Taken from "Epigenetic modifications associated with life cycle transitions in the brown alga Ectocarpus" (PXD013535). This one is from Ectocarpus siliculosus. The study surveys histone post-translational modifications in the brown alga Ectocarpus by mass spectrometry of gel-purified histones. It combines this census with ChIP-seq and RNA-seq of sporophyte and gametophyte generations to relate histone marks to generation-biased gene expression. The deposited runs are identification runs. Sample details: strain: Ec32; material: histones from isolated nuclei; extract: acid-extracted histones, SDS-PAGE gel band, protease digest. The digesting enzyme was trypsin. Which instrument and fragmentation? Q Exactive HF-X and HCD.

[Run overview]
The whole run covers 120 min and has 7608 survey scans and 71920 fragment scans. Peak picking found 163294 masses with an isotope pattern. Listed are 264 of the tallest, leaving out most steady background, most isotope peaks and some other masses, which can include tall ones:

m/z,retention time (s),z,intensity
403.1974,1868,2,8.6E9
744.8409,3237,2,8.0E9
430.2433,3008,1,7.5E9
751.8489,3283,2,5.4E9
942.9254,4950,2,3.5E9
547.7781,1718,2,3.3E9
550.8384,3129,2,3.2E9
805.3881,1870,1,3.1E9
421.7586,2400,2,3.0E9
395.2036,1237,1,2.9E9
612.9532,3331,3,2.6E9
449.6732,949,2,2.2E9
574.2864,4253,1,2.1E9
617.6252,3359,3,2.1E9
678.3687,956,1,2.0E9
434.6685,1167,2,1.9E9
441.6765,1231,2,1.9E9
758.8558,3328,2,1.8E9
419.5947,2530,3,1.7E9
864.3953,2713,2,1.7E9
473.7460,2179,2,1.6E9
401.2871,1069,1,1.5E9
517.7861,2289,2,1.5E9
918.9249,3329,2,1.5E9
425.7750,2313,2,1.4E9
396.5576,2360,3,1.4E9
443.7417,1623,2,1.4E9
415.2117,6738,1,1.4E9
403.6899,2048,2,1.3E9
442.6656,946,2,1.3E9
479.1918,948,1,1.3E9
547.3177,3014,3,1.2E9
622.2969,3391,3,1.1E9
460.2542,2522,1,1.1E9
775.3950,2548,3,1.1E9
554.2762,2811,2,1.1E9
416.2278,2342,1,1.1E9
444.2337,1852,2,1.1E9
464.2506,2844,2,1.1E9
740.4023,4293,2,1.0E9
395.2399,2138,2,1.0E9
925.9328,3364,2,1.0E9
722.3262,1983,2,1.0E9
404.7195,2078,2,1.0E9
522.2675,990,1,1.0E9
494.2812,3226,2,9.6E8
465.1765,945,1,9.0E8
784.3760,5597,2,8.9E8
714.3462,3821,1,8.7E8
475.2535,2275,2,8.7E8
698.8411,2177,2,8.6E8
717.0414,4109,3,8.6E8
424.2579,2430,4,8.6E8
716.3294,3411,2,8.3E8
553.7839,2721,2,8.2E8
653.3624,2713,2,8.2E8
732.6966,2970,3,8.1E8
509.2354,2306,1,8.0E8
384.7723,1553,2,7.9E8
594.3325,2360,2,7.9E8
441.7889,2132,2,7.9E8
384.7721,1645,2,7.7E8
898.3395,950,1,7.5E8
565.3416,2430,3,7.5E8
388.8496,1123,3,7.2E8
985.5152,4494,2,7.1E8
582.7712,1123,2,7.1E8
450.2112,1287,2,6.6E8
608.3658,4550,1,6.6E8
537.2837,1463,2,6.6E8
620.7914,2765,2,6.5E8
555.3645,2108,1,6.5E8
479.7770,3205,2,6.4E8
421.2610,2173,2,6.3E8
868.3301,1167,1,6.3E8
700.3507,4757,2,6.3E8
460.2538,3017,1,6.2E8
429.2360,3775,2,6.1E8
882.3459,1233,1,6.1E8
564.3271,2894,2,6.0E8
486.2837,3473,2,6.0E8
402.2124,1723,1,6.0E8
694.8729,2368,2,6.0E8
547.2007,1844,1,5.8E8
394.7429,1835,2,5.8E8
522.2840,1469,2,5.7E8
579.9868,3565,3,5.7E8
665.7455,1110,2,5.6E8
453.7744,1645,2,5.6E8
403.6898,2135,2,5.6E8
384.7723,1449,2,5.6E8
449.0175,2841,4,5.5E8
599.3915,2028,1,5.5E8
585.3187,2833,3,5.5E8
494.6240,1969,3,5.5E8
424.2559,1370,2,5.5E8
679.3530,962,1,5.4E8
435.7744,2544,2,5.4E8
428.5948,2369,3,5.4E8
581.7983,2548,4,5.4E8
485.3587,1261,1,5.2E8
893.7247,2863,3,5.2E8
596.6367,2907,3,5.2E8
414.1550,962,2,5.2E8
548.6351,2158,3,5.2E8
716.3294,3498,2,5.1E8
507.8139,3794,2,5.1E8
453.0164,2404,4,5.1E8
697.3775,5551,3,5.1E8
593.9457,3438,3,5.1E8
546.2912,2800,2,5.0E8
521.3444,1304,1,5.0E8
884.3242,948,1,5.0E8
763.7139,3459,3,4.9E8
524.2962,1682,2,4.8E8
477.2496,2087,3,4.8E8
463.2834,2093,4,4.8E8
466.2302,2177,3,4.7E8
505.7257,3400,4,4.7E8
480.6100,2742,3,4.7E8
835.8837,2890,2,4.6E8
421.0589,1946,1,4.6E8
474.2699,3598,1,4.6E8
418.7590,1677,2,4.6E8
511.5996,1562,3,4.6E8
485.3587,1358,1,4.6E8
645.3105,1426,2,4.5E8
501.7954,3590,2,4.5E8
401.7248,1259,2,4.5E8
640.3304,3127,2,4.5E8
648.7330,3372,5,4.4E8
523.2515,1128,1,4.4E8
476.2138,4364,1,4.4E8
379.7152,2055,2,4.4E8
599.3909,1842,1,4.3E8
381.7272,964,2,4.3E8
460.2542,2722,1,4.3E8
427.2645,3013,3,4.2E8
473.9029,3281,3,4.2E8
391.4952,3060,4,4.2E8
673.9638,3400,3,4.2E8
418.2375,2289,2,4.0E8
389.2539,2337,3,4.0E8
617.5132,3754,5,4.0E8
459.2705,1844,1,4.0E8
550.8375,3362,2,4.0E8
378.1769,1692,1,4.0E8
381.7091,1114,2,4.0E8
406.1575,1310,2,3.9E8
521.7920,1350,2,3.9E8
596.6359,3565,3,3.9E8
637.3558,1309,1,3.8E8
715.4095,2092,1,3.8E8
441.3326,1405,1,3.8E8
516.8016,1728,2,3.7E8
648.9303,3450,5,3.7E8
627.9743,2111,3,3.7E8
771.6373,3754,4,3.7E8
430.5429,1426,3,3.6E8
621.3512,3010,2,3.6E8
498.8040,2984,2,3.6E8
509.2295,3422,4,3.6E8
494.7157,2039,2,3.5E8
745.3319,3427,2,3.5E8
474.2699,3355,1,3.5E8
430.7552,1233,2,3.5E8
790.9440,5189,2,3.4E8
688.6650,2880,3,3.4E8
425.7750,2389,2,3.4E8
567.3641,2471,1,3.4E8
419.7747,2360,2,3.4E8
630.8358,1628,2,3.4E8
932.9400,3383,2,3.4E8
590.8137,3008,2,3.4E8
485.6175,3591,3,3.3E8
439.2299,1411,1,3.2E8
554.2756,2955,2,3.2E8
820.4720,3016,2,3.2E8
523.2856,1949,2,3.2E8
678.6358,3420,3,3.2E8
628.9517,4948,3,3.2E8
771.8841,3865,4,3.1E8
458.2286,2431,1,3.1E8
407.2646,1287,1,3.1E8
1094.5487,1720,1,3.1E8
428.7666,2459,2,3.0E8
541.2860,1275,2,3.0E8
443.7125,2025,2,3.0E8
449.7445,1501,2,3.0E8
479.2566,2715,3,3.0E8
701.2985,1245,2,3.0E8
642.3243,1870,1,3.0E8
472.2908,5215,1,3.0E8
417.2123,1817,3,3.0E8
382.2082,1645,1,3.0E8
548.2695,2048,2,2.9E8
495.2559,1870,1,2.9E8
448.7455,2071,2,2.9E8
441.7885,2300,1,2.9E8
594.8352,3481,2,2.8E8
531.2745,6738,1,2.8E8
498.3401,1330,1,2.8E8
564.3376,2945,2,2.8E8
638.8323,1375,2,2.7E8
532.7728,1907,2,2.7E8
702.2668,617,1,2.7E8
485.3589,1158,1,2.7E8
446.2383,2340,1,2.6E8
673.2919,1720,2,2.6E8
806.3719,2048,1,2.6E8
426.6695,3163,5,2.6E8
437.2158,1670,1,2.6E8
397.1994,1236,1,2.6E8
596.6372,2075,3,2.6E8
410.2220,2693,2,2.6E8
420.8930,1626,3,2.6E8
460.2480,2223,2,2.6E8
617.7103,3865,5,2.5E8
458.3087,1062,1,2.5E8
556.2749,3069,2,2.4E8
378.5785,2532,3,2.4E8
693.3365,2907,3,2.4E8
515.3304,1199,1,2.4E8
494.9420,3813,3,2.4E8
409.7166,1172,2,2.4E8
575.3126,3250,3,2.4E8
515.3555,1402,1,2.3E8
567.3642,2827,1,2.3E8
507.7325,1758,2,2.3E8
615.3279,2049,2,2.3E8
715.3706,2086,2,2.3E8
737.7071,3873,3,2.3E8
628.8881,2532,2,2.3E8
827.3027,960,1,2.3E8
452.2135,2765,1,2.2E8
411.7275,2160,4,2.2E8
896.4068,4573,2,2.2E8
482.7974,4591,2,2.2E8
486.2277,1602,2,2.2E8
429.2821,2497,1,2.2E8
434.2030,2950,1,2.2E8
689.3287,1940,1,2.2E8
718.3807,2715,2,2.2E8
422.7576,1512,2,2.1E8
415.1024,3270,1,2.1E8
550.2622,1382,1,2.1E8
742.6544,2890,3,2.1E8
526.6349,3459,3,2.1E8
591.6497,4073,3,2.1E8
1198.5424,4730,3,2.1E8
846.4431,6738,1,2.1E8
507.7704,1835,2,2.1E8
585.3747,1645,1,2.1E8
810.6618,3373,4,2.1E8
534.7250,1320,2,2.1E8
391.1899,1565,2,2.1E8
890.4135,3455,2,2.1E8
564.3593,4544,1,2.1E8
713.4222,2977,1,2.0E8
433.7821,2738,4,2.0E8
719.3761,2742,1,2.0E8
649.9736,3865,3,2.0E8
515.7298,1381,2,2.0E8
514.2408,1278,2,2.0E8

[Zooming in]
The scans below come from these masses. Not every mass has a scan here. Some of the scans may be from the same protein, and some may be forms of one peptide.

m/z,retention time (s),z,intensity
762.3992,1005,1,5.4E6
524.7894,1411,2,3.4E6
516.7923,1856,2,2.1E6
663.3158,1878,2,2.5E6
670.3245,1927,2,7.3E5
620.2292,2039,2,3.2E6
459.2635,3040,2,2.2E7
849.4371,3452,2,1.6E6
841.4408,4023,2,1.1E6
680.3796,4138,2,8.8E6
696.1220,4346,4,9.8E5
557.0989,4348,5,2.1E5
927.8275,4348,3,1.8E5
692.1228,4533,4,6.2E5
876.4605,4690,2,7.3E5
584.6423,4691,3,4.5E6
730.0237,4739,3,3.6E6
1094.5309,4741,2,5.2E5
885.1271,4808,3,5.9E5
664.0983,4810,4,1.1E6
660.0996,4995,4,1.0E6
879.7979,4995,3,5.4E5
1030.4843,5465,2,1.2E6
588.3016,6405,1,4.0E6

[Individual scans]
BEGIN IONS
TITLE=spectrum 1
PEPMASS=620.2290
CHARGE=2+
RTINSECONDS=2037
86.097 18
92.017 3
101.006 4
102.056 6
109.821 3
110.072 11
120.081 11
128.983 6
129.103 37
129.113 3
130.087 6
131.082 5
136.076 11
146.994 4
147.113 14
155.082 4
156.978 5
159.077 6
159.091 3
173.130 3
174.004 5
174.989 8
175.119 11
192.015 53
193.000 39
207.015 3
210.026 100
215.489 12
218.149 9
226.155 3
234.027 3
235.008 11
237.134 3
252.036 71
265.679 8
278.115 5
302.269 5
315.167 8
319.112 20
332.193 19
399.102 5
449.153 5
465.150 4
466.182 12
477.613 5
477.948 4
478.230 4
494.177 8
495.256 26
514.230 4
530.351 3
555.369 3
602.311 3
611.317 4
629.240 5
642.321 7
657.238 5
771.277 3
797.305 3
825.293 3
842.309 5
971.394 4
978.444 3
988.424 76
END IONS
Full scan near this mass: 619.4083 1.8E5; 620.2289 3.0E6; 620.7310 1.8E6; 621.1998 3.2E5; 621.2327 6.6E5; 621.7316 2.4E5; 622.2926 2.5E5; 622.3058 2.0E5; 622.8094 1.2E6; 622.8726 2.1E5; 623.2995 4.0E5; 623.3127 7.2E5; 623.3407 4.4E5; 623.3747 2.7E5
Peptide: unassigned

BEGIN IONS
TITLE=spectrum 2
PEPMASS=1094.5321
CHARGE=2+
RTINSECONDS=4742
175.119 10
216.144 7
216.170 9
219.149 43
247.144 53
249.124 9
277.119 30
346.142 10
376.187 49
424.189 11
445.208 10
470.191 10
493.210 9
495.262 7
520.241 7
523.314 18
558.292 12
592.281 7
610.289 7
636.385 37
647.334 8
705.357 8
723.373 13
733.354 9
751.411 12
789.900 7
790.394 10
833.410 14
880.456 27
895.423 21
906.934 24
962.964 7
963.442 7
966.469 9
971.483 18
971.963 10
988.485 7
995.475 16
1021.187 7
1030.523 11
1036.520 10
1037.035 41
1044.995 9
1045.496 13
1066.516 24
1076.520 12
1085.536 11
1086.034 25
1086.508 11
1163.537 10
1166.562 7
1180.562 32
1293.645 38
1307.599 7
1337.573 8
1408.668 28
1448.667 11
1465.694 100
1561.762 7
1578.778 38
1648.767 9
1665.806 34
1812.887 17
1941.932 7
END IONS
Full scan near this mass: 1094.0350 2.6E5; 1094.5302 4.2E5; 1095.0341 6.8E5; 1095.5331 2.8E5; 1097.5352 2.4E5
Peptide: VFEFSLGDLNADEDLGYRK
Assignment confidence: almost certain
Lower-ranked matches: n/a
Protein: Small ribosomal subunit protein eS1 (Esi_0144_0039, D7FKH7)
Annotation: a2 219.15 | b2 247.14 | internal FE-CO 249.12 | internal FE 277.12 | b3 376.19 | internal FEF 424.19 | b5-H2O 592.28 | b5 610.29 | y5 636.39 | y11²⁺ 647.33 | b6-H2O 705.36 | b6 723.37 | y13²⁺ 733.35 | y6 751.41 | y14²⁺ 789.90 | y15²⁺ 833.41 | y7 880.46 | b8 895.42 | y16²⁺ 906.93 | y17-NH3²⁺ 962.96 | y8 995.48 | y18²⁺ 1045.00 | y18²⁺ M+1 1045.50 | y9 1066.52 | precursor-H2O²⁺ 1085.54 | precursor-NH3²⁺ 1086.03 | y10-NH3 1163.54 | y10 1180.56 | y11 1293.65 | y12 1408.67 | y13-NH3 1448.67 | y13 1465.69 | y14-NH3 1561.76 | y14 1578.78 | y15 1665.81 | y16 1812.89 | y17 1941.93

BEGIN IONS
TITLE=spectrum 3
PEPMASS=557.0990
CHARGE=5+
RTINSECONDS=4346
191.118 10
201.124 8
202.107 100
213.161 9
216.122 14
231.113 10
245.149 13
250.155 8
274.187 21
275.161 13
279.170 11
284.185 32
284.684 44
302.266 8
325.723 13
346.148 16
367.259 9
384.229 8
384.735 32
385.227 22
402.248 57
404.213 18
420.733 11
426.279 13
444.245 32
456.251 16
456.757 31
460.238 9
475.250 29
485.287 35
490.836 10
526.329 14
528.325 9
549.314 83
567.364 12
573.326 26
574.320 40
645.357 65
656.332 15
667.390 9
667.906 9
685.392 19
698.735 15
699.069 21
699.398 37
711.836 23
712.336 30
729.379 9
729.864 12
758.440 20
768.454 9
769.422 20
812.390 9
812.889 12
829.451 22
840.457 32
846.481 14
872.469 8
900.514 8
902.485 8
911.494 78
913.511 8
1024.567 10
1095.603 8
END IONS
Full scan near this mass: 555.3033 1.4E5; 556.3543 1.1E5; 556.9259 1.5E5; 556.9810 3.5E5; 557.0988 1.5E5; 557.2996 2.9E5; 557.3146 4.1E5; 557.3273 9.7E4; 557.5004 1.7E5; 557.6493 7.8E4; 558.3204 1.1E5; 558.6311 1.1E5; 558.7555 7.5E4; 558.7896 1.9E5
Peptide: KTVDPM(ox)TLKEWYDIKAPSIFQVR
Assignment confidence: highly likely
Lower-ranked matches: n/a
Protein: Small ribosomal subunit protein eS1 (Esi_0144_0039, D7FKH7)
Annotation: y2 274.19 | y4²⁺ 275.16 | y3 402.25 | b4 444.25 | y4 549.31 | b13²⁺ 812.39 | b13²⁺ M+1 812.89 | y7-NH3 829.45 | y7 846.48 | b10-CH4SO 1095.60

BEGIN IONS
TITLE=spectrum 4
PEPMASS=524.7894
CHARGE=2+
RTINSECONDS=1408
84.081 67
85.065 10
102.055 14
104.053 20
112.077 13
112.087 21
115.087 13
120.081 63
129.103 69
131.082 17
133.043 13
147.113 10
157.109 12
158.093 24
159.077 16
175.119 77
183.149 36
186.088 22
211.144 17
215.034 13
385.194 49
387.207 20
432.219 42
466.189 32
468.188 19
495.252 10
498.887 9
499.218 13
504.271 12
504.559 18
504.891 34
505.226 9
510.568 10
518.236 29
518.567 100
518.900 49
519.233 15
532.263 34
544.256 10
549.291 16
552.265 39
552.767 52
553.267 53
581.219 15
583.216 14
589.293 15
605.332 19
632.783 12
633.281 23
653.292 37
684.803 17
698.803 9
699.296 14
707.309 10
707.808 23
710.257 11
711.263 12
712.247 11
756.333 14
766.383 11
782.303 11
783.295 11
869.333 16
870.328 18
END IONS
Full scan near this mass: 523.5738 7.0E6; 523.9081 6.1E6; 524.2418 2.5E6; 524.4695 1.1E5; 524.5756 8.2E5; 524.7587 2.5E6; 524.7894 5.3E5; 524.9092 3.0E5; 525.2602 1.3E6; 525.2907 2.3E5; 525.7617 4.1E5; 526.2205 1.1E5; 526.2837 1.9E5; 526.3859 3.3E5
Peptide: KTVDPM(ox)TLK
Assignment confidence: highly likely
Lower-ranked matches: n/a
Protein: Small ribosomal subunit protein eS1 (Esi_0144_0039, D7FKH7)
Annotation: imm. K-NH3 84.08 | imm. M 104.05 | y1-H2O 129.10 | y1 147.11 | y5 605.33

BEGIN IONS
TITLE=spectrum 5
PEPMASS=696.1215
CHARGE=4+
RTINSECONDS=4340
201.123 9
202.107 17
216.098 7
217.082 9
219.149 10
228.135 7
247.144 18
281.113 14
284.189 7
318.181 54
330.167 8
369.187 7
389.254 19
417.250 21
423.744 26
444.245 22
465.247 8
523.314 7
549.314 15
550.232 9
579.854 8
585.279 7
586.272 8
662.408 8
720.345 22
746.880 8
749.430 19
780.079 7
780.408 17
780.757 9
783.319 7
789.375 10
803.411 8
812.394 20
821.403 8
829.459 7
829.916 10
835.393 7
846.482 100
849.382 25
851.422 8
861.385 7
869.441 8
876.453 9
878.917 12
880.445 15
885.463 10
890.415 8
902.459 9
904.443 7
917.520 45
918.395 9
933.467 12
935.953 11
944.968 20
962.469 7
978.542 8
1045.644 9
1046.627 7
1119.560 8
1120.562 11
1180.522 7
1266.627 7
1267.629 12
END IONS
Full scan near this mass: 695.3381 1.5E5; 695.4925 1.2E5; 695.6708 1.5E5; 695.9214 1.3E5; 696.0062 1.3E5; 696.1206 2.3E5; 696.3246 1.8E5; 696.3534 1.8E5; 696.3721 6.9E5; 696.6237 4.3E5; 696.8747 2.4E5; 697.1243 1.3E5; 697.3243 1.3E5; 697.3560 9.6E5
The same neutral mass as scan 3, at another charge and at about the same time. Recurring here: that scan's b4, b13²⁺, y4 and y7.
Peptide: KTVDPM(ox)TLKEWYDIKAPSIFQVR
Assignment confidence: almost certain
Lower-ranked matches: n/a
Protein: Small ribosomal subunit protein eS1 (Esi_0144_0039, D7FKH7)
Annotation: y7²⁺ 423.74 | b4 444.25 | y9²⁺ 523.31 | y4 549.31 | y10²⁺ 579.85 | y6 749.43 | y19³⁺ 780.08 | y19³⁺ M+1 780.41 | b7 789.38 | b13²⁺ 812.39 | y7-NH3 829.46 | y7 846.48 | y14²⁺ 876.45 | b8 902.46 | y8 917.52

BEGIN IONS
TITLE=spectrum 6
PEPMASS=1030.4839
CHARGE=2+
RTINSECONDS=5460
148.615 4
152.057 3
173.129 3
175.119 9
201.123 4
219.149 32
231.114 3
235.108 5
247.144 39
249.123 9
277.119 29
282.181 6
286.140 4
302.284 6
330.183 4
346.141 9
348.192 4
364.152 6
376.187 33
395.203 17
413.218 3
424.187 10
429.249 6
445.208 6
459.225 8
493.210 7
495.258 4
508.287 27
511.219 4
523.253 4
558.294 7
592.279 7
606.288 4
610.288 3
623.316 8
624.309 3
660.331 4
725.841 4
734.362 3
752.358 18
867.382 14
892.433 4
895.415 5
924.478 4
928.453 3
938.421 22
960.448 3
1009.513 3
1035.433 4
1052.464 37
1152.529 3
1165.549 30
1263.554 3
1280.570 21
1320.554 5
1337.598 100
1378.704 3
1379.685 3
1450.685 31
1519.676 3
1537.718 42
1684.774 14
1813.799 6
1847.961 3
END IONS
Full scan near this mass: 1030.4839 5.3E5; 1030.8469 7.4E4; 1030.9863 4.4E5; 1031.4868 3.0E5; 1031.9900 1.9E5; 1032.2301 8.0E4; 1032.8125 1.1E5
Compared with scan 2, the neutral mass is about 128.10 Da lighter. Shared peaks include that scan's b2, b3, b5 and b8. Shifted by that mass: scan 2's y5 to 508.29 (y4 here), y6 to 623.32 (y5 here), y7 to 752.36 (y6 here), y8 to 867.38 (y7 here), y9 to 938.42 (y8 here).
Peptide: VFEFSLGDLNADEDLGYR
Assignment confidence: almost certain
Lower-ranked matches: n/a
Protein: Small ribosomal subunit protein eS1 (Esi_0144_0039, D7FKH7)
Annotation: internal SL-CO 173.13 | y1 175.12 | internal SL 201.12 | a2 219.15 | internal FS 235.11 | b2 247.14 | internal FE-CO 249.12 | internal FE 277.12 | internal LGD 286.14 | internal EFS-H2O 346.14 | a3 348.19 | internal EFS 364.15 | b3 376.19 | y3 395.20 | internal FEF 424.19 | a4 495.26 | y4 508.29 | internal FEFS 511.22 | b4 523.25 | b5-H2O 592.28 | y5-NH3 606.29 | b5 610.29 | y5 623.32 | y13²⁺ 725.84 | y6 752.36 | y7 867.38 | b8 895.42 | y8 938.42 | y9-NH3 1035.43 | y9 1052.46 | y10 1165.55 | y11-NH3 1263.55 | y11 1280.57 | y12 1337.60 | y13 1450.69 | y14 1537.72 | y15 1684.77

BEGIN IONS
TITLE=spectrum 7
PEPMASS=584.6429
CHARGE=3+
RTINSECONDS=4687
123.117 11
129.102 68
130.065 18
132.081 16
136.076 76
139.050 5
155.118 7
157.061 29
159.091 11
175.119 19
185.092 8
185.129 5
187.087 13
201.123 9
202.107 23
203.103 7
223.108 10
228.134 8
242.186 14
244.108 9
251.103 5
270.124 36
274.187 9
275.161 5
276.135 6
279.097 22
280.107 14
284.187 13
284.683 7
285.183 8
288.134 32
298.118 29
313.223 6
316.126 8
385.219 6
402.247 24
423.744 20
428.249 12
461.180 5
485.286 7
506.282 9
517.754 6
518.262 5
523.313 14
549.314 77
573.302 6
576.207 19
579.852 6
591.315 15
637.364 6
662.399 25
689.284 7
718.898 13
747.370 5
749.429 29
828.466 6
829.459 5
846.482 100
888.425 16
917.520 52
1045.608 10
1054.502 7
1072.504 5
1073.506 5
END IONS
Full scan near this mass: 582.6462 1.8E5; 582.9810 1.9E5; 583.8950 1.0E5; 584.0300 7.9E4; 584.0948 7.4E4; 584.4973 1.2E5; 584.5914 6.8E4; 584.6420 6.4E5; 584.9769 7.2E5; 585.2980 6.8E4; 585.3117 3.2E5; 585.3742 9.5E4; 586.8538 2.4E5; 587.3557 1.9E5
Relative to scan 5, the neutral mass is about 1029.55 Da lighter. Recurring here: that scan's y4, y6, y7, y7²⁺, y8, y9²⁺ and y10²⁺.
Peptide: EWYDIKAPSIFQVR
Assignment confidence: almost certain
Lower-ranked matches: n/a
Protein: Small ribosomal subunit protein eS1 (Esi_0144_0039, D7FKH7)
Annotation: imm. Y 136.08 | imm. W 159.09 | y1 175.12 | internal PS 185.09 | internal SI 201.12 | internal QV 228.13 | internal IK 242.19 | internal YD-CO 251.10 | y2 274.19 | y4²⁺ 275.16 | internal FQ 276.14 | internal YD 279.10 | a2 288.13 | b2-H2O 298.12 | internal IKA 313.22 | b2 316.13 | y3-NH3 385.22 | y3 402.25 | y7²⁺ 423.74 | internal DIKA 428.25 | b3-H2O 461.18 | y9²⁺ 523.31 | y4 549.31 | internal PSIFQ 573.30 | b4-H2O 576.21 | y10²⁺ 579.85 | y11²⁺ 637.36 | y5 662.40 | y12²⁺ 718.90 | y6 749.43 | y7-H2O 828.47 | y7-NH3 829.46 | y7 846.48 | b7-H2O 888.43 | y8 917.52 | y9 1045.61 | b9-H2O 1072.50 | b9-H2O M+1 1073.51

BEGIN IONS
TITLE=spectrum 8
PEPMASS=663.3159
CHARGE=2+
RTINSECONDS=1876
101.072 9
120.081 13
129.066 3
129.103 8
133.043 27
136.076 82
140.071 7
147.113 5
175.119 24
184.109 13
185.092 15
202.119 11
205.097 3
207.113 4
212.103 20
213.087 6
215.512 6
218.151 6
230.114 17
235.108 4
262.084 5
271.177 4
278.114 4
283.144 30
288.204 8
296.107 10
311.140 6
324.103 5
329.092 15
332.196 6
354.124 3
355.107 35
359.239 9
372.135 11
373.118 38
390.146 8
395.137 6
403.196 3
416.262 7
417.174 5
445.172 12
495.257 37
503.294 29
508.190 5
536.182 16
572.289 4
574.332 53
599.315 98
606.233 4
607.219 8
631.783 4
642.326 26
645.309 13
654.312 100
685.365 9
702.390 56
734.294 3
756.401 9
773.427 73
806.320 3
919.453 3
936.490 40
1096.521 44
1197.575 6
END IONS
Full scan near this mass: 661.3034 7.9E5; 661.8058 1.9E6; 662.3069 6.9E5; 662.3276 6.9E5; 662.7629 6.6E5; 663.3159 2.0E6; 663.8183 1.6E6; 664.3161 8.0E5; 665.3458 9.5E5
Peptide: QTC(cam)YAQASQIR
Assignment confidence: almost certain
Lower-ranked matches: n/a
Protein: Small ribosomal subunit protein eS1 (Esi_0144_0039, D7FKH7)
Annotation: a1 101.07 | imm. C(cam) 133.04 | imm. Y 136.08 | y1 175.12 | a2 202.12 | internal YA-CO 207.11 | b2-H2O 212.10 | b2-NH3 213.09 | b2 230.11 | internal YA 235.11 | internal TC(cam) 262.08 | y2-NH3 271.18 | y2 288.20 | internal C(cam)Y-CO 296.11 | internal C(cam)Y 324.10 | b3-H2O 372.14 | b3-NH3 373.12 | b3 390.15 | internal C(cam)YA 395.14 | y3 416.26 | y4 503.29 | b4-NH3 536.18 | y5 574.33 | b5-H2O 606.23 | b5-NH3 607.22 | precursor-H2O²⁺ 654.31 | y6-NH3 685.37 | y6 702.39 | b6-H2O 734.29 | y7-NH3 756.40 | y7 773.43 | b7-NH3 806.32 | y8 936.49 | y9 1096.52 | y10 1197.58

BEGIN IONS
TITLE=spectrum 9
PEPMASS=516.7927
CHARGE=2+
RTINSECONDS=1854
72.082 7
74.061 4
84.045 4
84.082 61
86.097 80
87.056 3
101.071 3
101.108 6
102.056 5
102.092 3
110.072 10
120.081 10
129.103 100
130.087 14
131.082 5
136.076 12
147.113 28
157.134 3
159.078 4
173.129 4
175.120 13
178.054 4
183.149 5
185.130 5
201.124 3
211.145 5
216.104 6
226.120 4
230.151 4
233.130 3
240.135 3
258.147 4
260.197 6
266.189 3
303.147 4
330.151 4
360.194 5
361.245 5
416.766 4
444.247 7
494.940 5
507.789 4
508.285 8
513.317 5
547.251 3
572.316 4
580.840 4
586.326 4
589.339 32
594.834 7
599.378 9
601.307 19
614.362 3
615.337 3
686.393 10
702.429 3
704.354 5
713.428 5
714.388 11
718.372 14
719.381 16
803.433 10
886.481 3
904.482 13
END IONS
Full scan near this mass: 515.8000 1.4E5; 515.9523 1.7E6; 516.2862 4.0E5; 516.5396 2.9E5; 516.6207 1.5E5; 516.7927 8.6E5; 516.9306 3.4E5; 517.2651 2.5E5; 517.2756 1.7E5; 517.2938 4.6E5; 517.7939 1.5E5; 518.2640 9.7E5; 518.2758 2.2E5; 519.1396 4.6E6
Peptide: KTVDPMTLK
Assignment confidence: almost certain
Lower-ranked matches: n/a
Protein: Small ribosomal subunit protein eS1 (Esi_0144_0039, D7FKH7)
Annotation: imm. V 72.08 | imm. T 74.06 | imm. K-NH3 84.08 | imm. L/I 86.10 | a1 101.11 | y1-H2O 129.10 | y1-NH3 130.09 | y1 147.11 | b2 230.15 | y2 260.20 | internal PMT 330.15 | y3 361.25 | b4 444.25 | precursor-H2O²⁺ 507.79 | precursor-NH3²⁺ 508.29 | y5-NH3 572.32 | y5 589.34 | y7 803.43 | b8 886.48 | y8 904.48

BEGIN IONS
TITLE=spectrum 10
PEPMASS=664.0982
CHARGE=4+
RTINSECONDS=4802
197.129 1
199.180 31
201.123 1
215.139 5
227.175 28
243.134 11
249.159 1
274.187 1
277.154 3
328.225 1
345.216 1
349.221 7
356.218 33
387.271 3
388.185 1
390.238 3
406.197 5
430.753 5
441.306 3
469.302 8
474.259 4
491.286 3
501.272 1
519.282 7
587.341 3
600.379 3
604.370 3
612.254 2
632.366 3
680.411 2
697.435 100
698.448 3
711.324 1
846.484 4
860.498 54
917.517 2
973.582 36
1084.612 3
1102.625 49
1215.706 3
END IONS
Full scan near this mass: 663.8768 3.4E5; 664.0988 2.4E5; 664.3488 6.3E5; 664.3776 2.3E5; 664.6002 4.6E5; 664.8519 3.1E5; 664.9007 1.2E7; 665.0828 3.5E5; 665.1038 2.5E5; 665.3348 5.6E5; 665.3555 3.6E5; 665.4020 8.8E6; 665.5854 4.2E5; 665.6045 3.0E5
Relative to scan 7, the neutral mass is about 901.46 Da heavier. The peaks in common include scan 7's y2, y7 and y8.
Peptide: TVDPM(ox)TLKEWYDIKAPSIFQVR
Assignment confidence: about even
Lower-ranked matches: n/a
Protein: Small ribosomal subunit protein eS1 (Esi_0144_0039, D7FKH7), if the peptide is right
Annotation: b2 201.12 | y2 274.19 | y7 846.48 | y8 917.52
Probably mixed in: LLELYPNVLVR (2+), giving b2 227.18 | b3 356.22 | y3 387.27 | b4 469.30 | y5 600.38 | b5 632.37 | y6 697.44 | y7 860.50 | y8 973.58 | y9 1102.63 | y10 1215.71

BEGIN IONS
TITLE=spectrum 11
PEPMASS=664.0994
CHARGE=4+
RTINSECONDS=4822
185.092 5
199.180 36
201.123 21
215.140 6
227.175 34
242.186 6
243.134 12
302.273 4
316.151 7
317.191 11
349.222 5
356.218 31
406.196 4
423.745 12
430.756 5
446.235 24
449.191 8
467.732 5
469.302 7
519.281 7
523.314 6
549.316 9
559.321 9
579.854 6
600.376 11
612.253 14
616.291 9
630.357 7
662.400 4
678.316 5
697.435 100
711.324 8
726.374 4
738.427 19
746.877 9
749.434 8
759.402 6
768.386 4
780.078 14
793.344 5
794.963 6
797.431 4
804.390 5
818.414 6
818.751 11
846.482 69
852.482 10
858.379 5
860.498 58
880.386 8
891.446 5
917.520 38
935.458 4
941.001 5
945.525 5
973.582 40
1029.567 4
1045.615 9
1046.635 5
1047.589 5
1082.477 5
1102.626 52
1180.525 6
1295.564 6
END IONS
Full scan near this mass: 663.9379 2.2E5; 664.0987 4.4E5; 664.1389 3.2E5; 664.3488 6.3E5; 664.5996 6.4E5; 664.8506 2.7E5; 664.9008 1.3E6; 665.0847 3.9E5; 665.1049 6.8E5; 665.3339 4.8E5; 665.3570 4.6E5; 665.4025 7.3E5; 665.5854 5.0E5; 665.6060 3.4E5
Relative to scan 5, this peptide measures about 128.09 Da lighter. Recurring here: scan 5's y4, y6, y7, y7²⁺, y8, y9²⁺, y10²⁺ and y19³⁺. Moved by the same mass: that scan's b4 to 316.15 (b3 here).
Peptide: TVDPM(ox)TLKEWYDIKAPSIFQVR
Assignment confidence: highly likely
Lower-ranked matches: n/a
Protein: Small ribosomal subunit protein eS1 (Esi_0144_0039, D7FKH7)
Annotation: b2 201.12 | b3 316.15 | y7²⁺ 423.75 | y9²⁺ 523.31 | y4 549.32 | y10²⁺ 579.85 | y5 662.40 | y6 749.43 | y19³⁺ 780.08 | y20³⁺ 818.41 | y20³⁺ M+1 818.75 | y7 846.48 | y8 917.52 | y9 1045.62
Probably mixed in: LLELYPNVLVR (2+), giving b2 227.18 | b3 356.22 | b4 469.30 | y6 697.44 | y7 860.50 | y8 973.58 | y9 1102.63

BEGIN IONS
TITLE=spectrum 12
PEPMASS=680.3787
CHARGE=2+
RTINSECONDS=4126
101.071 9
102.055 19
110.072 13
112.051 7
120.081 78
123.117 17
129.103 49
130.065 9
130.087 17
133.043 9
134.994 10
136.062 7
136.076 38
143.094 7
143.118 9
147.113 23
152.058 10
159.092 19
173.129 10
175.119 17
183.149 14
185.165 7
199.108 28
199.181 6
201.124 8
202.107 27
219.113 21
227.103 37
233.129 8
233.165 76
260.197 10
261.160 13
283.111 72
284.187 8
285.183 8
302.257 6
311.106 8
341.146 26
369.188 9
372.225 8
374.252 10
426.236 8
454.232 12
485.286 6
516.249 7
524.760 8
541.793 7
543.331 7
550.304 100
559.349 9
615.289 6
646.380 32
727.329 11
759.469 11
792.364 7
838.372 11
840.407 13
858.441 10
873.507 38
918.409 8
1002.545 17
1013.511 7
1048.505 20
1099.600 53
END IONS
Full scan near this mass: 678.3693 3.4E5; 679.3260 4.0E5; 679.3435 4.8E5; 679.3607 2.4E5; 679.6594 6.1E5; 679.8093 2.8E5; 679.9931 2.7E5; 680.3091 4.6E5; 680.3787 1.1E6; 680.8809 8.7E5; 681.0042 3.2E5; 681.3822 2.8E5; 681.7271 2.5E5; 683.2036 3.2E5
Peptide: FIPENISGEILK
Assignment confidence: almost certain
Lower-ranked matches: n/a
Protein: Small ribosomal subunit protein eS1 (Esi_0144_0039, D7FKH7)
Annotation: imm. E 102.06 | imm. F 120.08 | y1-H2O 129.10 | y1-NH3 130.09 | y1 147.11 | internal IS-CO 173.13 | internal PE-CO 199.11 | internal IS 201.12 | internal PE 227.10 | a2 233.17 | y2 260.20 | b2 261.16 | internal PEN 341.15 | internal IPEN 454.23 | y10-NH3²⁺ 541.79 | y10²⁺ 550.30 | y5 559.35 | y6 646.38 | y7 759.47 | b8 858.44 | y8 873.51 | y9 1002.55 | y10 1099.60

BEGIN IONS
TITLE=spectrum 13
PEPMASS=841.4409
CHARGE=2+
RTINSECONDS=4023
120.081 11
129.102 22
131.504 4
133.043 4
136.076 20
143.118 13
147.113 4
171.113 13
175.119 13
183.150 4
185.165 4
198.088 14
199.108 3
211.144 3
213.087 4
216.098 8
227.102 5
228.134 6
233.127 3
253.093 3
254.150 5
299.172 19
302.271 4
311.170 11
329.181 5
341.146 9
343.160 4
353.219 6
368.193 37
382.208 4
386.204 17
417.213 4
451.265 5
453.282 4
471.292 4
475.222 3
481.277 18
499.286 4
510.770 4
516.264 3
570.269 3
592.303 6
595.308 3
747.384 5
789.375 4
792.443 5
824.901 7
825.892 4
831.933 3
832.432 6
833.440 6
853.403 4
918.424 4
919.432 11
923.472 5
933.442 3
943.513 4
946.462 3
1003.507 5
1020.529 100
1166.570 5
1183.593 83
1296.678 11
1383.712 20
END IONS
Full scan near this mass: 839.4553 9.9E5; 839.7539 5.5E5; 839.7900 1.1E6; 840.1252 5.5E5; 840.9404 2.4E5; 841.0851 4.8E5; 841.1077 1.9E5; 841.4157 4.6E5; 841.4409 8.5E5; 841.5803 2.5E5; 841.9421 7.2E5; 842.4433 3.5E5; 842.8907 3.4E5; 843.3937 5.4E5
Peptide: AVQSIYPMQNVYIR
Assignment confidence: almost certain
Lower-ranked matches: n/a
Protein: Small ribosomal subunit protein eS1 (Esi_0144_0039, D7FKH7)
Annotation: imm. Y 136.08 | a2 143.12 | b2 171.11 | y1 175.12 | internal QS-H2O 198.09 | internal QS 216.10 | internal VQ 228.13 | b3 299.17 | internal QSI-H2O 311.17 | internal QSI 329.18 | b4-H2O 368.19 | b4 386.20 | y3 451.27 | a5 471.29 | b5-H2O 481.28 | b5 499.29 | y8²⁺ 510.77 | internal PMQNV 570.27 | y9²⁺ 592.30 | y12-H2O²⁺ 747.38 | y6 792.44 | precursor-H2O²⁺ 832.43 | y7 923.47 | y8-NH3 1003.51 | y8 1020.53 | y9-NH3 1166.57 | y9 1183.59 | y10 1296.68 | y11 1383.71

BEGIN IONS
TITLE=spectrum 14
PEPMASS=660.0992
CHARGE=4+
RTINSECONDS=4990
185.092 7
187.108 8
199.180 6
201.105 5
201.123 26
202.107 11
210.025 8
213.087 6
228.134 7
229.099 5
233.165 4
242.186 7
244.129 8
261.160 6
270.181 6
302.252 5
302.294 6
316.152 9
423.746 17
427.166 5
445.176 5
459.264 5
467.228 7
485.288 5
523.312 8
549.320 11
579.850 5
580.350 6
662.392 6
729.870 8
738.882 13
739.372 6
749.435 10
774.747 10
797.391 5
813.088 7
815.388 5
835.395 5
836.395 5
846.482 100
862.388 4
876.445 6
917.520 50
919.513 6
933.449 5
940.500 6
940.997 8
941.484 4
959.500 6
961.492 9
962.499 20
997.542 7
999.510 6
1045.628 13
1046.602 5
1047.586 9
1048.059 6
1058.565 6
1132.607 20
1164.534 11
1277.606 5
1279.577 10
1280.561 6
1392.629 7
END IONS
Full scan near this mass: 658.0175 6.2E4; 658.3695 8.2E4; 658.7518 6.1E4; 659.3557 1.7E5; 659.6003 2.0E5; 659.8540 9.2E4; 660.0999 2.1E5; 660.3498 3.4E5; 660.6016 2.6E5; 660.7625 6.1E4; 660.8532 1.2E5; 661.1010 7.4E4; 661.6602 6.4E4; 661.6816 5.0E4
Compared with scan 11, this peptide measures about 16.00 Da lighter. Recurring here: that scan's y5, y6, y7, y7²⁺, y8, y9, y9²⁺ and y10²⁺. Moved by the same mass, divided by the ion's charge: that scan's y19³⁺ to 774.75, y20³⁺ to 813.09.
Peptide: TVDPMTLKEWYDIKAPSIFQVR
Assignment confidence: almost certain
Lower-ranked matches: n/a
Protein: Small ribosomal subunit protein eS1 (Esi_0144_0039, D7FKH7)
Annotation: internal PS 185.09 | internal PM-CO 201.11 | b2 201.12 | internal DP 213.09 | internal QV 228.13 | internal PM 229.10 | internal IF-CO 233.17 | internal LK 242.19 | internal IF 261.16 | b3 316.15 | y7²⁺ 423.75 | internal DPMT 445.18 | y8²⁺ 459.26 | y9²⁺ 523.31 | y4 549.32 | y10²⁺ 579.85 | y10²⁺ M+1 580.35 | y5 662.39 | y6 749.44 | y19³⁺ 774.75 | y20³⁺ 813.09 | y7 846.48 | y14²⁺ 876.45 | y8 917.52 | y15²⁺ 940.50 | y15²⁺ M+1 941.00 | y9 1045.63 | y17²⁺ 1047.59

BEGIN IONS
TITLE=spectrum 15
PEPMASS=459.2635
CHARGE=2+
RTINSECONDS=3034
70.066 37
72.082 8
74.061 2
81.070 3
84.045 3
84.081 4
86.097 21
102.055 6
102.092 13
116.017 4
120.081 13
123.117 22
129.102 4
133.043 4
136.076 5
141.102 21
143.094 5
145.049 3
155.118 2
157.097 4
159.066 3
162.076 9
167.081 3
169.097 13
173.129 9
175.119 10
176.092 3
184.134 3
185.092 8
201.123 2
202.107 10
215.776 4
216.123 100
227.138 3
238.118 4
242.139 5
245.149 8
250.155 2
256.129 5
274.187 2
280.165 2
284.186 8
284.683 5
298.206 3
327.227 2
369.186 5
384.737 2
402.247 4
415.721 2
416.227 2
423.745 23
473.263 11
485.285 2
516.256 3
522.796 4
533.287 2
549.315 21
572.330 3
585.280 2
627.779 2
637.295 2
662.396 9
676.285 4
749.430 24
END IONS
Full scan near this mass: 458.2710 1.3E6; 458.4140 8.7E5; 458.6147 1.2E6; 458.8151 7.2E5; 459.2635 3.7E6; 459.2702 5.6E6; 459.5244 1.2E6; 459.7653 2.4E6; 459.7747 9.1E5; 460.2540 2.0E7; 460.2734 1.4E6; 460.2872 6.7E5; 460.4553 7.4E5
Against scan 7, this peptide measures about 834.39 Da lighter. Shared peaks include that scan's y1, y2, y3, y4, y5, y6 and y7²⁺.
Peptide: APSIFQVR
Assignment confidence: almost certain
Lower-ranked matches: n/a
Protein: Small ribosomal subunit protein eS1 (Esi_0144_0039, D7FKH7)
Annotation: imm. P 70.07 | imm. V 72.08 | imm. Q-NH3 84.05 | imm. L/I 86.10 | imm. F 120.08 | a2 141.10 | b2 169.10 | y1 175.12 | b3-H2O 238.12 | b3 256.13 | y2 274.19 | y3 402.25 | y7²⁺ 423.75 | y4 549.32 | y5 662.40 | y6 749.43

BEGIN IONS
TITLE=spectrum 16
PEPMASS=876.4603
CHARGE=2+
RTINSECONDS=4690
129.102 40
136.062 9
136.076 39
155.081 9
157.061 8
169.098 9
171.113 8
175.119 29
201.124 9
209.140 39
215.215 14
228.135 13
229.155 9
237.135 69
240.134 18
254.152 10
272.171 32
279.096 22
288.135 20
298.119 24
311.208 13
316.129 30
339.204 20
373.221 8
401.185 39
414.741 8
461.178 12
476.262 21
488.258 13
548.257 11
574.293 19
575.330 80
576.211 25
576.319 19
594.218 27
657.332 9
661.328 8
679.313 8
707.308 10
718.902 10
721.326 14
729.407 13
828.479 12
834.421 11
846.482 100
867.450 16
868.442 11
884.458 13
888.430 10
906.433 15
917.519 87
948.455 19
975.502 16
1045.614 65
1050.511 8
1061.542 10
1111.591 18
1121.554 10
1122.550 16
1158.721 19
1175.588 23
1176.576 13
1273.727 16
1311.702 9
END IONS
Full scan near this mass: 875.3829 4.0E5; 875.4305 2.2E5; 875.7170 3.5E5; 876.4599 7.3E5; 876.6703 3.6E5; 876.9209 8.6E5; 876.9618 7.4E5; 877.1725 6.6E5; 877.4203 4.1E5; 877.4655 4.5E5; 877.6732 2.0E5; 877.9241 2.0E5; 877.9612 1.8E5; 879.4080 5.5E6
The same neutral mass as scan 7, at another charge and at about the same time. Shared peaks include scan 7's b2, y1, y7, y8, y9 and y12²⁺.
Peptide: EWYDIKAPSIFQVR
Assignment confidence: almost certain
Lower-ranked matches: n/a
Protein: Small ribosomal subunit protein eS1 (Esi_0144_0039, D7FKH7)
Annotation: imm. Y 136.08 | internal AP 169.10 | y1 175.12 | internal SI 201.12 | internal QV 228.14 | internal YD 279.10 | a2 288.14 | b2-H2O 298.12 | b2 316.13 | y7-H2O²⁺ 414.74 | b3-H2O 461.18 | b4-H2O 576.21 | b4 594.22 | b5 707.31 | y12²⁺ 718.90 | y7-H2O 828.48 | y7 846.48 | precursor-H2O²⁺ 867.45 | b7-H2O 888.43 | b7 906.43 | y8 917.52 | y9 1045.61 | y11 1273.73

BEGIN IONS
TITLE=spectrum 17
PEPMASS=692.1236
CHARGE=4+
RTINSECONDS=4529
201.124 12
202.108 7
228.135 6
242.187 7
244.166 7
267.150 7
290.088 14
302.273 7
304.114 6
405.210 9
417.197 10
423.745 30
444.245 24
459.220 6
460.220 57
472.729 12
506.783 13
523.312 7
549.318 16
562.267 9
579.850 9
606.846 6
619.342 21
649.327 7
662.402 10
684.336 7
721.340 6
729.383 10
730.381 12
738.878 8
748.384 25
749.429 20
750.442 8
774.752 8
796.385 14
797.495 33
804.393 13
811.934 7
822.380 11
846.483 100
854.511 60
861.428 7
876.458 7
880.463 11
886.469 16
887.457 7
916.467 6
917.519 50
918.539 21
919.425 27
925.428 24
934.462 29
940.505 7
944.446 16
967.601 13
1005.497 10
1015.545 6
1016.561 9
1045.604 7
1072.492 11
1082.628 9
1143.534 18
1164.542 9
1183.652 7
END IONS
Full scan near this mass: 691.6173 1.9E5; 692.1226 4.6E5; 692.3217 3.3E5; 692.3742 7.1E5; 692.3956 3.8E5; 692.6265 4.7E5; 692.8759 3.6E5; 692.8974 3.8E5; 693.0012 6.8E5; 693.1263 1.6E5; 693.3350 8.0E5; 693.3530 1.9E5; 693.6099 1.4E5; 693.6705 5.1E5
Relative to scan 5, this peptide measures about 15.99 Da lighter. The peaks in common include scan 5's y4, y6, y7, y7²⁺, y8, y9²⁺, y10²⁺ and y14²⁺. Moved by the same mass, divided by the ion's charge: scan 5's b8 to 886.47, b13²⁺ to 804.39, y19³⁺ to 774.75.
Peptide: KTVDPMTLKEWYDIKAPSIFQVR
Assignment confidence: almost certain
Lower-ranked matches: n/a
Protein: Small ribosomal subunit protein eS1 (Esi_0144_0039, D7FKH7)
Annotation: y7²⁺ 423.75 | b4 444.25 | y9²⁺ 523.31 | y4 549.32 | y10²⁺ 579.85 | y5 662.40 | y6 749.43 | y19³⁺ 774.75 | b13²⁺ 804.39 | y13²⁺ 811.93 | y7 846.48 | y14²⁺ 876.46 | b8 886.47 | b15-NH3²⁺ 916.47 | y8 917.52 | y15²⁺ 940.51 | y9 1045.60

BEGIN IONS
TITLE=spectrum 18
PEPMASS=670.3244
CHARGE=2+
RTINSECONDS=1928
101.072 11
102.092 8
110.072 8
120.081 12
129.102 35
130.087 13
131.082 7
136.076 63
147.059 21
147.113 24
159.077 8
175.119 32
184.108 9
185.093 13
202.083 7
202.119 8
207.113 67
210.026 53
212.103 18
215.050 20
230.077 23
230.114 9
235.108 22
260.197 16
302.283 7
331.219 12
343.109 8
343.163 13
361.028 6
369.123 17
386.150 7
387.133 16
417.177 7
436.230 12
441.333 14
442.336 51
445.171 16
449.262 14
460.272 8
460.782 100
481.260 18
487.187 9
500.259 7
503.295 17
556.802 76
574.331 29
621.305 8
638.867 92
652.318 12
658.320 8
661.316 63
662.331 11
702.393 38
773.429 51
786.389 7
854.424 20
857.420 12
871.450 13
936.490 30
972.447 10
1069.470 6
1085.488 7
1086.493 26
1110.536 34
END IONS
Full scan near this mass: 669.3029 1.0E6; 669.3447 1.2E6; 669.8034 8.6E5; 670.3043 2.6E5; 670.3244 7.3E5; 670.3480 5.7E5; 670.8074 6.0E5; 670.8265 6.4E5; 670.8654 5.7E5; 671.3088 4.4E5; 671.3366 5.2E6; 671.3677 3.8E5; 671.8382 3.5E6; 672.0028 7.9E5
Against scan 8, this peptide measures about 14.02 Da heavier. The peaks in common include scan 8's b2, y1, y4, y5, y6, y7 and y8. Moved by the same mass: scan 8's y9 to 1110.54.
Peptide: QTC(pam)YAQASQIR
Assignment confidence: highly likely
Lower-ranked matches: n/a
Protein: Small ribosomal subunit protein eS1 (Esi_0144_0039, D7FKH7)
Annotation: a1 101.07 | imm. Y 136.08 | y1 175.12 | a2 202.12 | b2-H2O 212.10 | b2 230.11 | b3-H2O 386.15 | b3-NH3 387.13 | y4 503.30 | y5 574.33 | precursor-H2O²⁺ 661.32 | y6 702.39 | y7 773.43 | y8 936.49 | y9 1110.54

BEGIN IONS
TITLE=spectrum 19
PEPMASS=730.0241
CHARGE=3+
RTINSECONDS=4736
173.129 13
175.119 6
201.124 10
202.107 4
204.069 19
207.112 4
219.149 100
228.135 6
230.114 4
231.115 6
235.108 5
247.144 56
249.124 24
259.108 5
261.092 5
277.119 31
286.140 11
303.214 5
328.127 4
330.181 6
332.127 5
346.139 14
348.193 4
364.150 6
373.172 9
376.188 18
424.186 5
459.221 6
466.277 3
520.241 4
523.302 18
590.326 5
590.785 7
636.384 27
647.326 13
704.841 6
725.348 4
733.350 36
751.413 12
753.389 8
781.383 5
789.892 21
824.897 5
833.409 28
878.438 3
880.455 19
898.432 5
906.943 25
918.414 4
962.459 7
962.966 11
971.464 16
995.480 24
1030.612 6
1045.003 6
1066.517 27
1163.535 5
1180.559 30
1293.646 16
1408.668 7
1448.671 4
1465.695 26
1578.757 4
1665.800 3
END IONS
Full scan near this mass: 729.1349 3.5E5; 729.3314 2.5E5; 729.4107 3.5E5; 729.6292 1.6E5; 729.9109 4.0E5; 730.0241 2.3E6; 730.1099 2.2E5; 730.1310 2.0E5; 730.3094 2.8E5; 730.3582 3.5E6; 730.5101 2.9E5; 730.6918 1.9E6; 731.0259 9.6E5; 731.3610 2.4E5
The same neutral mass as scan 2, at another charge and at about the same time. Shared peaks include that scan's y12, y13, y13²⁺, y14²⁺, y15, y15²⁺, y16²⁺ and y18²⁺.
Peptide: VFEFSLGDLNADEDLGYRK
Assignment confidence: almost certain
Lower-ranked matches: n/a
Protein: Small ribosomal subunit protein eS1 (Esi_0144_0039, D7FKH7)
Annotation: internal SL-CO 173.13 | internal SL 201.12 | internal FS-CO 207.11 | a2 219.15 | internal LN 228.14 | internal FS 235.11 | b2 247.14 | internal FE-CO 249.12 | internal FE-H2O 259.11 | internal FE 277.12 | internal LGD 286.14 | y2 303.21 | internal EFS-H2O 346.14 | a3 348.19 | internal EFS 364.15 | internal SLGD 373.17 | b3 376.19 | internal FEF 424.19 | y3 466.28 | y4 523.30 | y10²⁺ 590.79 | y5 636.38 | y11²⁺ 647.33 | y12²⁺ 704.84 | y13²⁺ 733.35 | y6 751.41 | y14-NH3²⁺ 781.38 | y14²⁺ 789.89 | y15-NH3²⁺ 824.90 | y15²⁺ 833.41 | y7 880.46 | y16-NH3²⁺ 898.43 | y16²⁺ 906.94 | y17-H2O²⁺ 962.46 | y17-H2O²⁺ M+1 962.97 | y17²⁺ 971.46 | y8 995.48 | y18²⁺ 1045.00 | y9 1066.52 | y10-NH3 1163.54 | y10 1180.56 | y11 1293.65 | y12 1408.67 | y13-NH3 1448.67 | y13 1465.70 | y15 1665.80

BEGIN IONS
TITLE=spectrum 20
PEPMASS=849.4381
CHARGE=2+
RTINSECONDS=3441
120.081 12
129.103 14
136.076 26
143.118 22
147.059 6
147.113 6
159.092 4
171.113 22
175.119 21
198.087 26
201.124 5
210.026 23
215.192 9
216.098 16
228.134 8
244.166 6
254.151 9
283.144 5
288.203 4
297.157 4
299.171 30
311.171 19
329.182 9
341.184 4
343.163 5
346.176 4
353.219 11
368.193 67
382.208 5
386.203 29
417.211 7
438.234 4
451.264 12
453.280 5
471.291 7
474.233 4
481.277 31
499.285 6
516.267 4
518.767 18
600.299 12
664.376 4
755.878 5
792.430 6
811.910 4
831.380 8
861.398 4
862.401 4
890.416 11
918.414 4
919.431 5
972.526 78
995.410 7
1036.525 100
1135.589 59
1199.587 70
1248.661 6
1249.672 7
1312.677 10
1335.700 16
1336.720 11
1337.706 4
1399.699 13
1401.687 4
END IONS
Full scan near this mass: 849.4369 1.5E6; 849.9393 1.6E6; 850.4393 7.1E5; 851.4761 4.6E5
Compared with scan 13, the neutral mass is about 15.99 Da heavier. Recurring here: scan 13's b2, b3, b4, b5, y1, y3 and y6. Moved by the same mass, divided by the ion's charge: scan 13's y8 to 1036.53, y8²⁺ to 518.77, y9 to 1199.59, y9²⁺ to 600.30, y10 to 1312.68.
Peptide: AVQSIYPM(ox)QNVYIR
Assignment confidence: almost certain
Lower-ranked matches: n/a
Protein: Small ribosomal subunit protein eS1 (Esi_0144_0039, D7FKH7)
Annotation: imm. Y 136.08 | a2 143.12 | b2 171.11 | y1 175.12 | internal QS-H2O 198.09 | internal SI 201.12 | internal QS 216.10 | internal VQ 228.13 | y2 288.20 | b3 299.17 | internal QSI-H2O 311.17 | internal QSI 329.18 | b4-H2O 368.19 | b4 386.20 | y3 451.26 | a5 471.29 | b5-H2O 481.28 | b5 499.29 | y8²⁺ 518.77 | y9²⁺ 600.30 | y5 664.38 | y12-NH3²⁺ 755.88 | y6 792.43 | y8-CH4SO 972.53 | y8 1036.53 | y9-CH4SO 1135.59 | y9 1199.59 | y10 1312.68 | y11-CH4SO 1335.70 | y11 1399.70

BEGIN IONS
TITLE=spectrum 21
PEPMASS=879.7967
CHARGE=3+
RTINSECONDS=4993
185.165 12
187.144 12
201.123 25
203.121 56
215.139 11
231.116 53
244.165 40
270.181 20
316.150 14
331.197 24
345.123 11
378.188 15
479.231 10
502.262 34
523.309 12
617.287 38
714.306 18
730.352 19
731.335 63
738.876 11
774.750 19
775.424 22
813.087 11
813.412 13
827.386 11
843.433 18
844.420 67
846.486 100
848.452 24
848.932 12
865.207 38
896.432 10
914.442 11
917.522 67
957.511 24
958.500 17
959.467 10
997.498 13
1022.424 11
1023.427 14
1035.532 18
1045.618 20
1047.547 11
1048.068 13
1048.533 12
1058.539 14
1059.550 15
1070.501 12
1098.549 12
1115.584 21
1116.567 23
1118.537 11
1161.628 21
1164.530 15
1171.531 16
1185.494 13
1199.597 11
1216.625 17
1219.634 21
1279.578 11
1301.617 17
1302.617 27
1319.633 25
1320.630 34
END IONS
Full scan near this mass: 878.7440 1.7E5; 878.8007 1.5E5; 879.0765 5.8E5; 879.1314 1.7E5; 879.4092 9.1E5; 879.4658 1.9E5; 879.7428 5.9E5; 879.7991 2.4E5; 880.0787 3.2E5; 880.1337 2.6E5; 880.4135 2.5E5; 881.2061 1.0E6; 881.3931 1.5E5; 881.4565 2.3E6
The same neutral mass as scan 14, at another charge and at about the same time. The peaks in common include scan 14's b2, b3, y7, y8, y9, y9²⁺, y19³⁺ and y20³⁺.
Peptide: TVDPMTLKEWYDIKAPSIFQVR
Assignment confidence: about even
Lower-ranked matches: n/a
Protein: Small ribosomal subunit protein eS1 (Esi_0144_0039, D7FKH7), if the peptide is right
Annotation: b2 201.12 | b3 316.15 | y9²⁺ 523.31 | b12-H2O²⁺ 731.34 | y19³⁺ 774.75 | y20³⁺ 813.09 | y7 846.49 | y8 917.52 | b9-H2O 997.50 | y9 1045.62 | y19²⁺ 1161.63

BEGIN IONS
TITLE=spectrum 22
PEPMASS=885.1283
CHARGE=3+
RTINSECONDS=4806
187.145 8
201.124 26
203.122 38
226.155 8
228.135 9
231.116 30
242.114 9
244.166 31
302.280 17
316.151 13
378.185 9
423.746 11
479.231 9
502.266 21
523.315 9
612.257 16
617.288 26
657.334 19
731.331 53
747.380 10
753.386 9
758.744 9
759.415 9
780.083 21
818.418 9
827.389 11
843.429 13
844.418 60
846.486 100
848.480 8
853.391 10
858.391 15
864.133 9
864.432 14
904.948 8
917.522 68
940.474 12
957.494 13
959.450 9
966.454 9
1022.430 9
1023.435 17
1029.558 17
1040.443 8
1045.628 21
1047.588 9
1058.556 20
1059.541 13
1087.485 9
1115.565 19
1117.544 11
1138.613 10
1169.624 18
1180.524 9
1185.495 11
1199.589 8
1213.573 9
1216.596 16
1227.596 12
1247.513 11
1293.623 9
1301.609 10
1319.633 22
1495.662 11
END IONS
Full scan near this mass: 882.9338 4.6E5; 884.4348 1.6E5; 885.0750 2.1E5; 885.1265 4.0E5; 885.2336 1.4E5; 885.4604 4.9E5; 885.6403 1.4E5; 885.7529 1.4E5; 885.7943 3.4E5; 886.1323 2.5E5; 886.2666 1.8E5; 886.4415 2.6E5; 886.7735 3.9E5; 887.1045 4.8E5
Same neutral mass as scan 11, in a different charge state and at about the same time. Shared peaks include that scan's b2, b3, y7, y7²⁺, y8, y9, y9²⁺ and y19³⁺.
Peptide: TVDPM(ox)TLKEWYDIKAPSIFQVR
Assignment confidence: highly likely
Lower-ranked matches: n/a
Protein: Small ribosomal subunit protein eS1 (Esi_0144_0039, D7FKH7)
Annotation: b2 201.12 | b3 316.15 | y7²⁺ 423.75 | y9²⁺ 523.32 | y19³⁺ 780.08 | y7 846.49 | y8 917.52 | y9 1045.63 | y17²⁺ 1047.59 | y19²⁺ 1169.62 | b10-H2O 1199.59 | b12 1495.66

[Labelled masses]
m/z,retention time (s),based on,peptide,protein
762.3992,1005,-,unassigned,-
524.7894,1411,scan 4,KTVDPM(ox)TLK,Small ribosomal subunit protein eS1 (D7FKH7)
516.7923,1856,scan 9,KTVDPMTLK,Small ribosomal subunit protein eS1 (D7FKH7)
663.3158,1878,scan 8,QTC(cam)YAQASQIR,Small ribosomal subunit protein eS1 (D7FKH7)
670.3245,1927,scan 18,QTC(pam)YAQASQIR,Small ribosomal subunit protein eS1 (D7FKH7)
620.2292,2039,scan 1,unassigned,-
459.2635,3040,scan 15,APSIFQVR,Small ribosomal subunit protein eS1 (D7FKH7)
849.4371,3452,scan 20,AVQSIYPM(ox)QNVYIR,Small ribosomal subunit protein eS1 (D7FKH7)
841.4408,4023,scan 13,AVQSIYPMQNVYIR,Small ribosomal subunit protein eS1 (D7FKH7)
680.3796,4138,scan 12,FIPENISGEILK,Small ribosomal subunit protein eS1 (D7FKH7)
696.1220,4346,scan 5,KTVDPM(ox)TLKEWYDIKAPSIFQVR,Small ribosomal subunit protein eS1 (D7FKH7)
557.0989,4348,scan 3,KTVDPM(ox)TLKEWYDIKAPSIFQVR,Small ribosomal subunit protein eS1 (D7FKH7)
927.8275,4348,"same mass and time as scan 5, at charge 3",KTVDPM(ox)TLKEWYDIKAPSIFQVR,Small ribosomal subunit protein eS1 (D7FKH7)
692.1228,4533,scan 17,KTVDPMTLKEWYDIKAPSIFQVR,Small ribosomal subunit protein eS1 (D7FKH7)
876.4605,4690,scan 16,EWYDIKAPSIFQVR,Small ribosomal subunit protein eS1 (D7FKH7)
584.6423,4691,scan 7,EWYDIKAPSIFQVR,Small ribosomal subunit protein eS1 (D7FKH7)
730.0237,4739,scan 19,VFEFSLGDLNADEDLGYRK,Small ribosomal subunit protein eS1 (D7FKH7)
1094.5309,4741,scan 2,VFEFSLGDLNADEDLGYRK,Small ribosomal subunit protein eS1 (D7FKH7)
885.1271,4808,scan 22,TVDPM(ox)TLKEWYDIKAPSIFQVR,Small ribosomal subunit protein eS1 (D7FKH7)
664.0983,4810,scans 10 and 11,TVDPM(ox)TLKEWYDIKAPSIFQVR,Small ribosomal subunit protein eS1 (D7FKH7)
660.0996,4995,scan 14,TVDPMTLKEWYDIKAPSIFQVR,Small ribosomal subunit protein eS1 (D7FKH7)
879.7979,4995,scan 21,TVDPMTLKEWYDIKAPSIFQVR (uncertain),"Small ribosomal subunit protein eS1 (D7FKH7), if the peptide is right"
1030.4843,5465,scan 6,VFEFSLGDLNADEDLGYR,Small ribosomal subunit protein eS1 (D7FKH7)
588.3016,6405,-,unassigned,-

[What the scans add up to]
- Scans 2, 3, 4, 5, 6, 7, 8, 9, 11, 12, 13, 14, 15, 16, 17, 18, 19, 20 and 22: 10 peptides of Small ribosomal subunit protein eS1 (Esi_0144_0039, D7FKH7). These scans cover residues 18-40, 64-82, 151-161 and 187-212 of its 257 residues. Scans 10 and 21 may belong here too.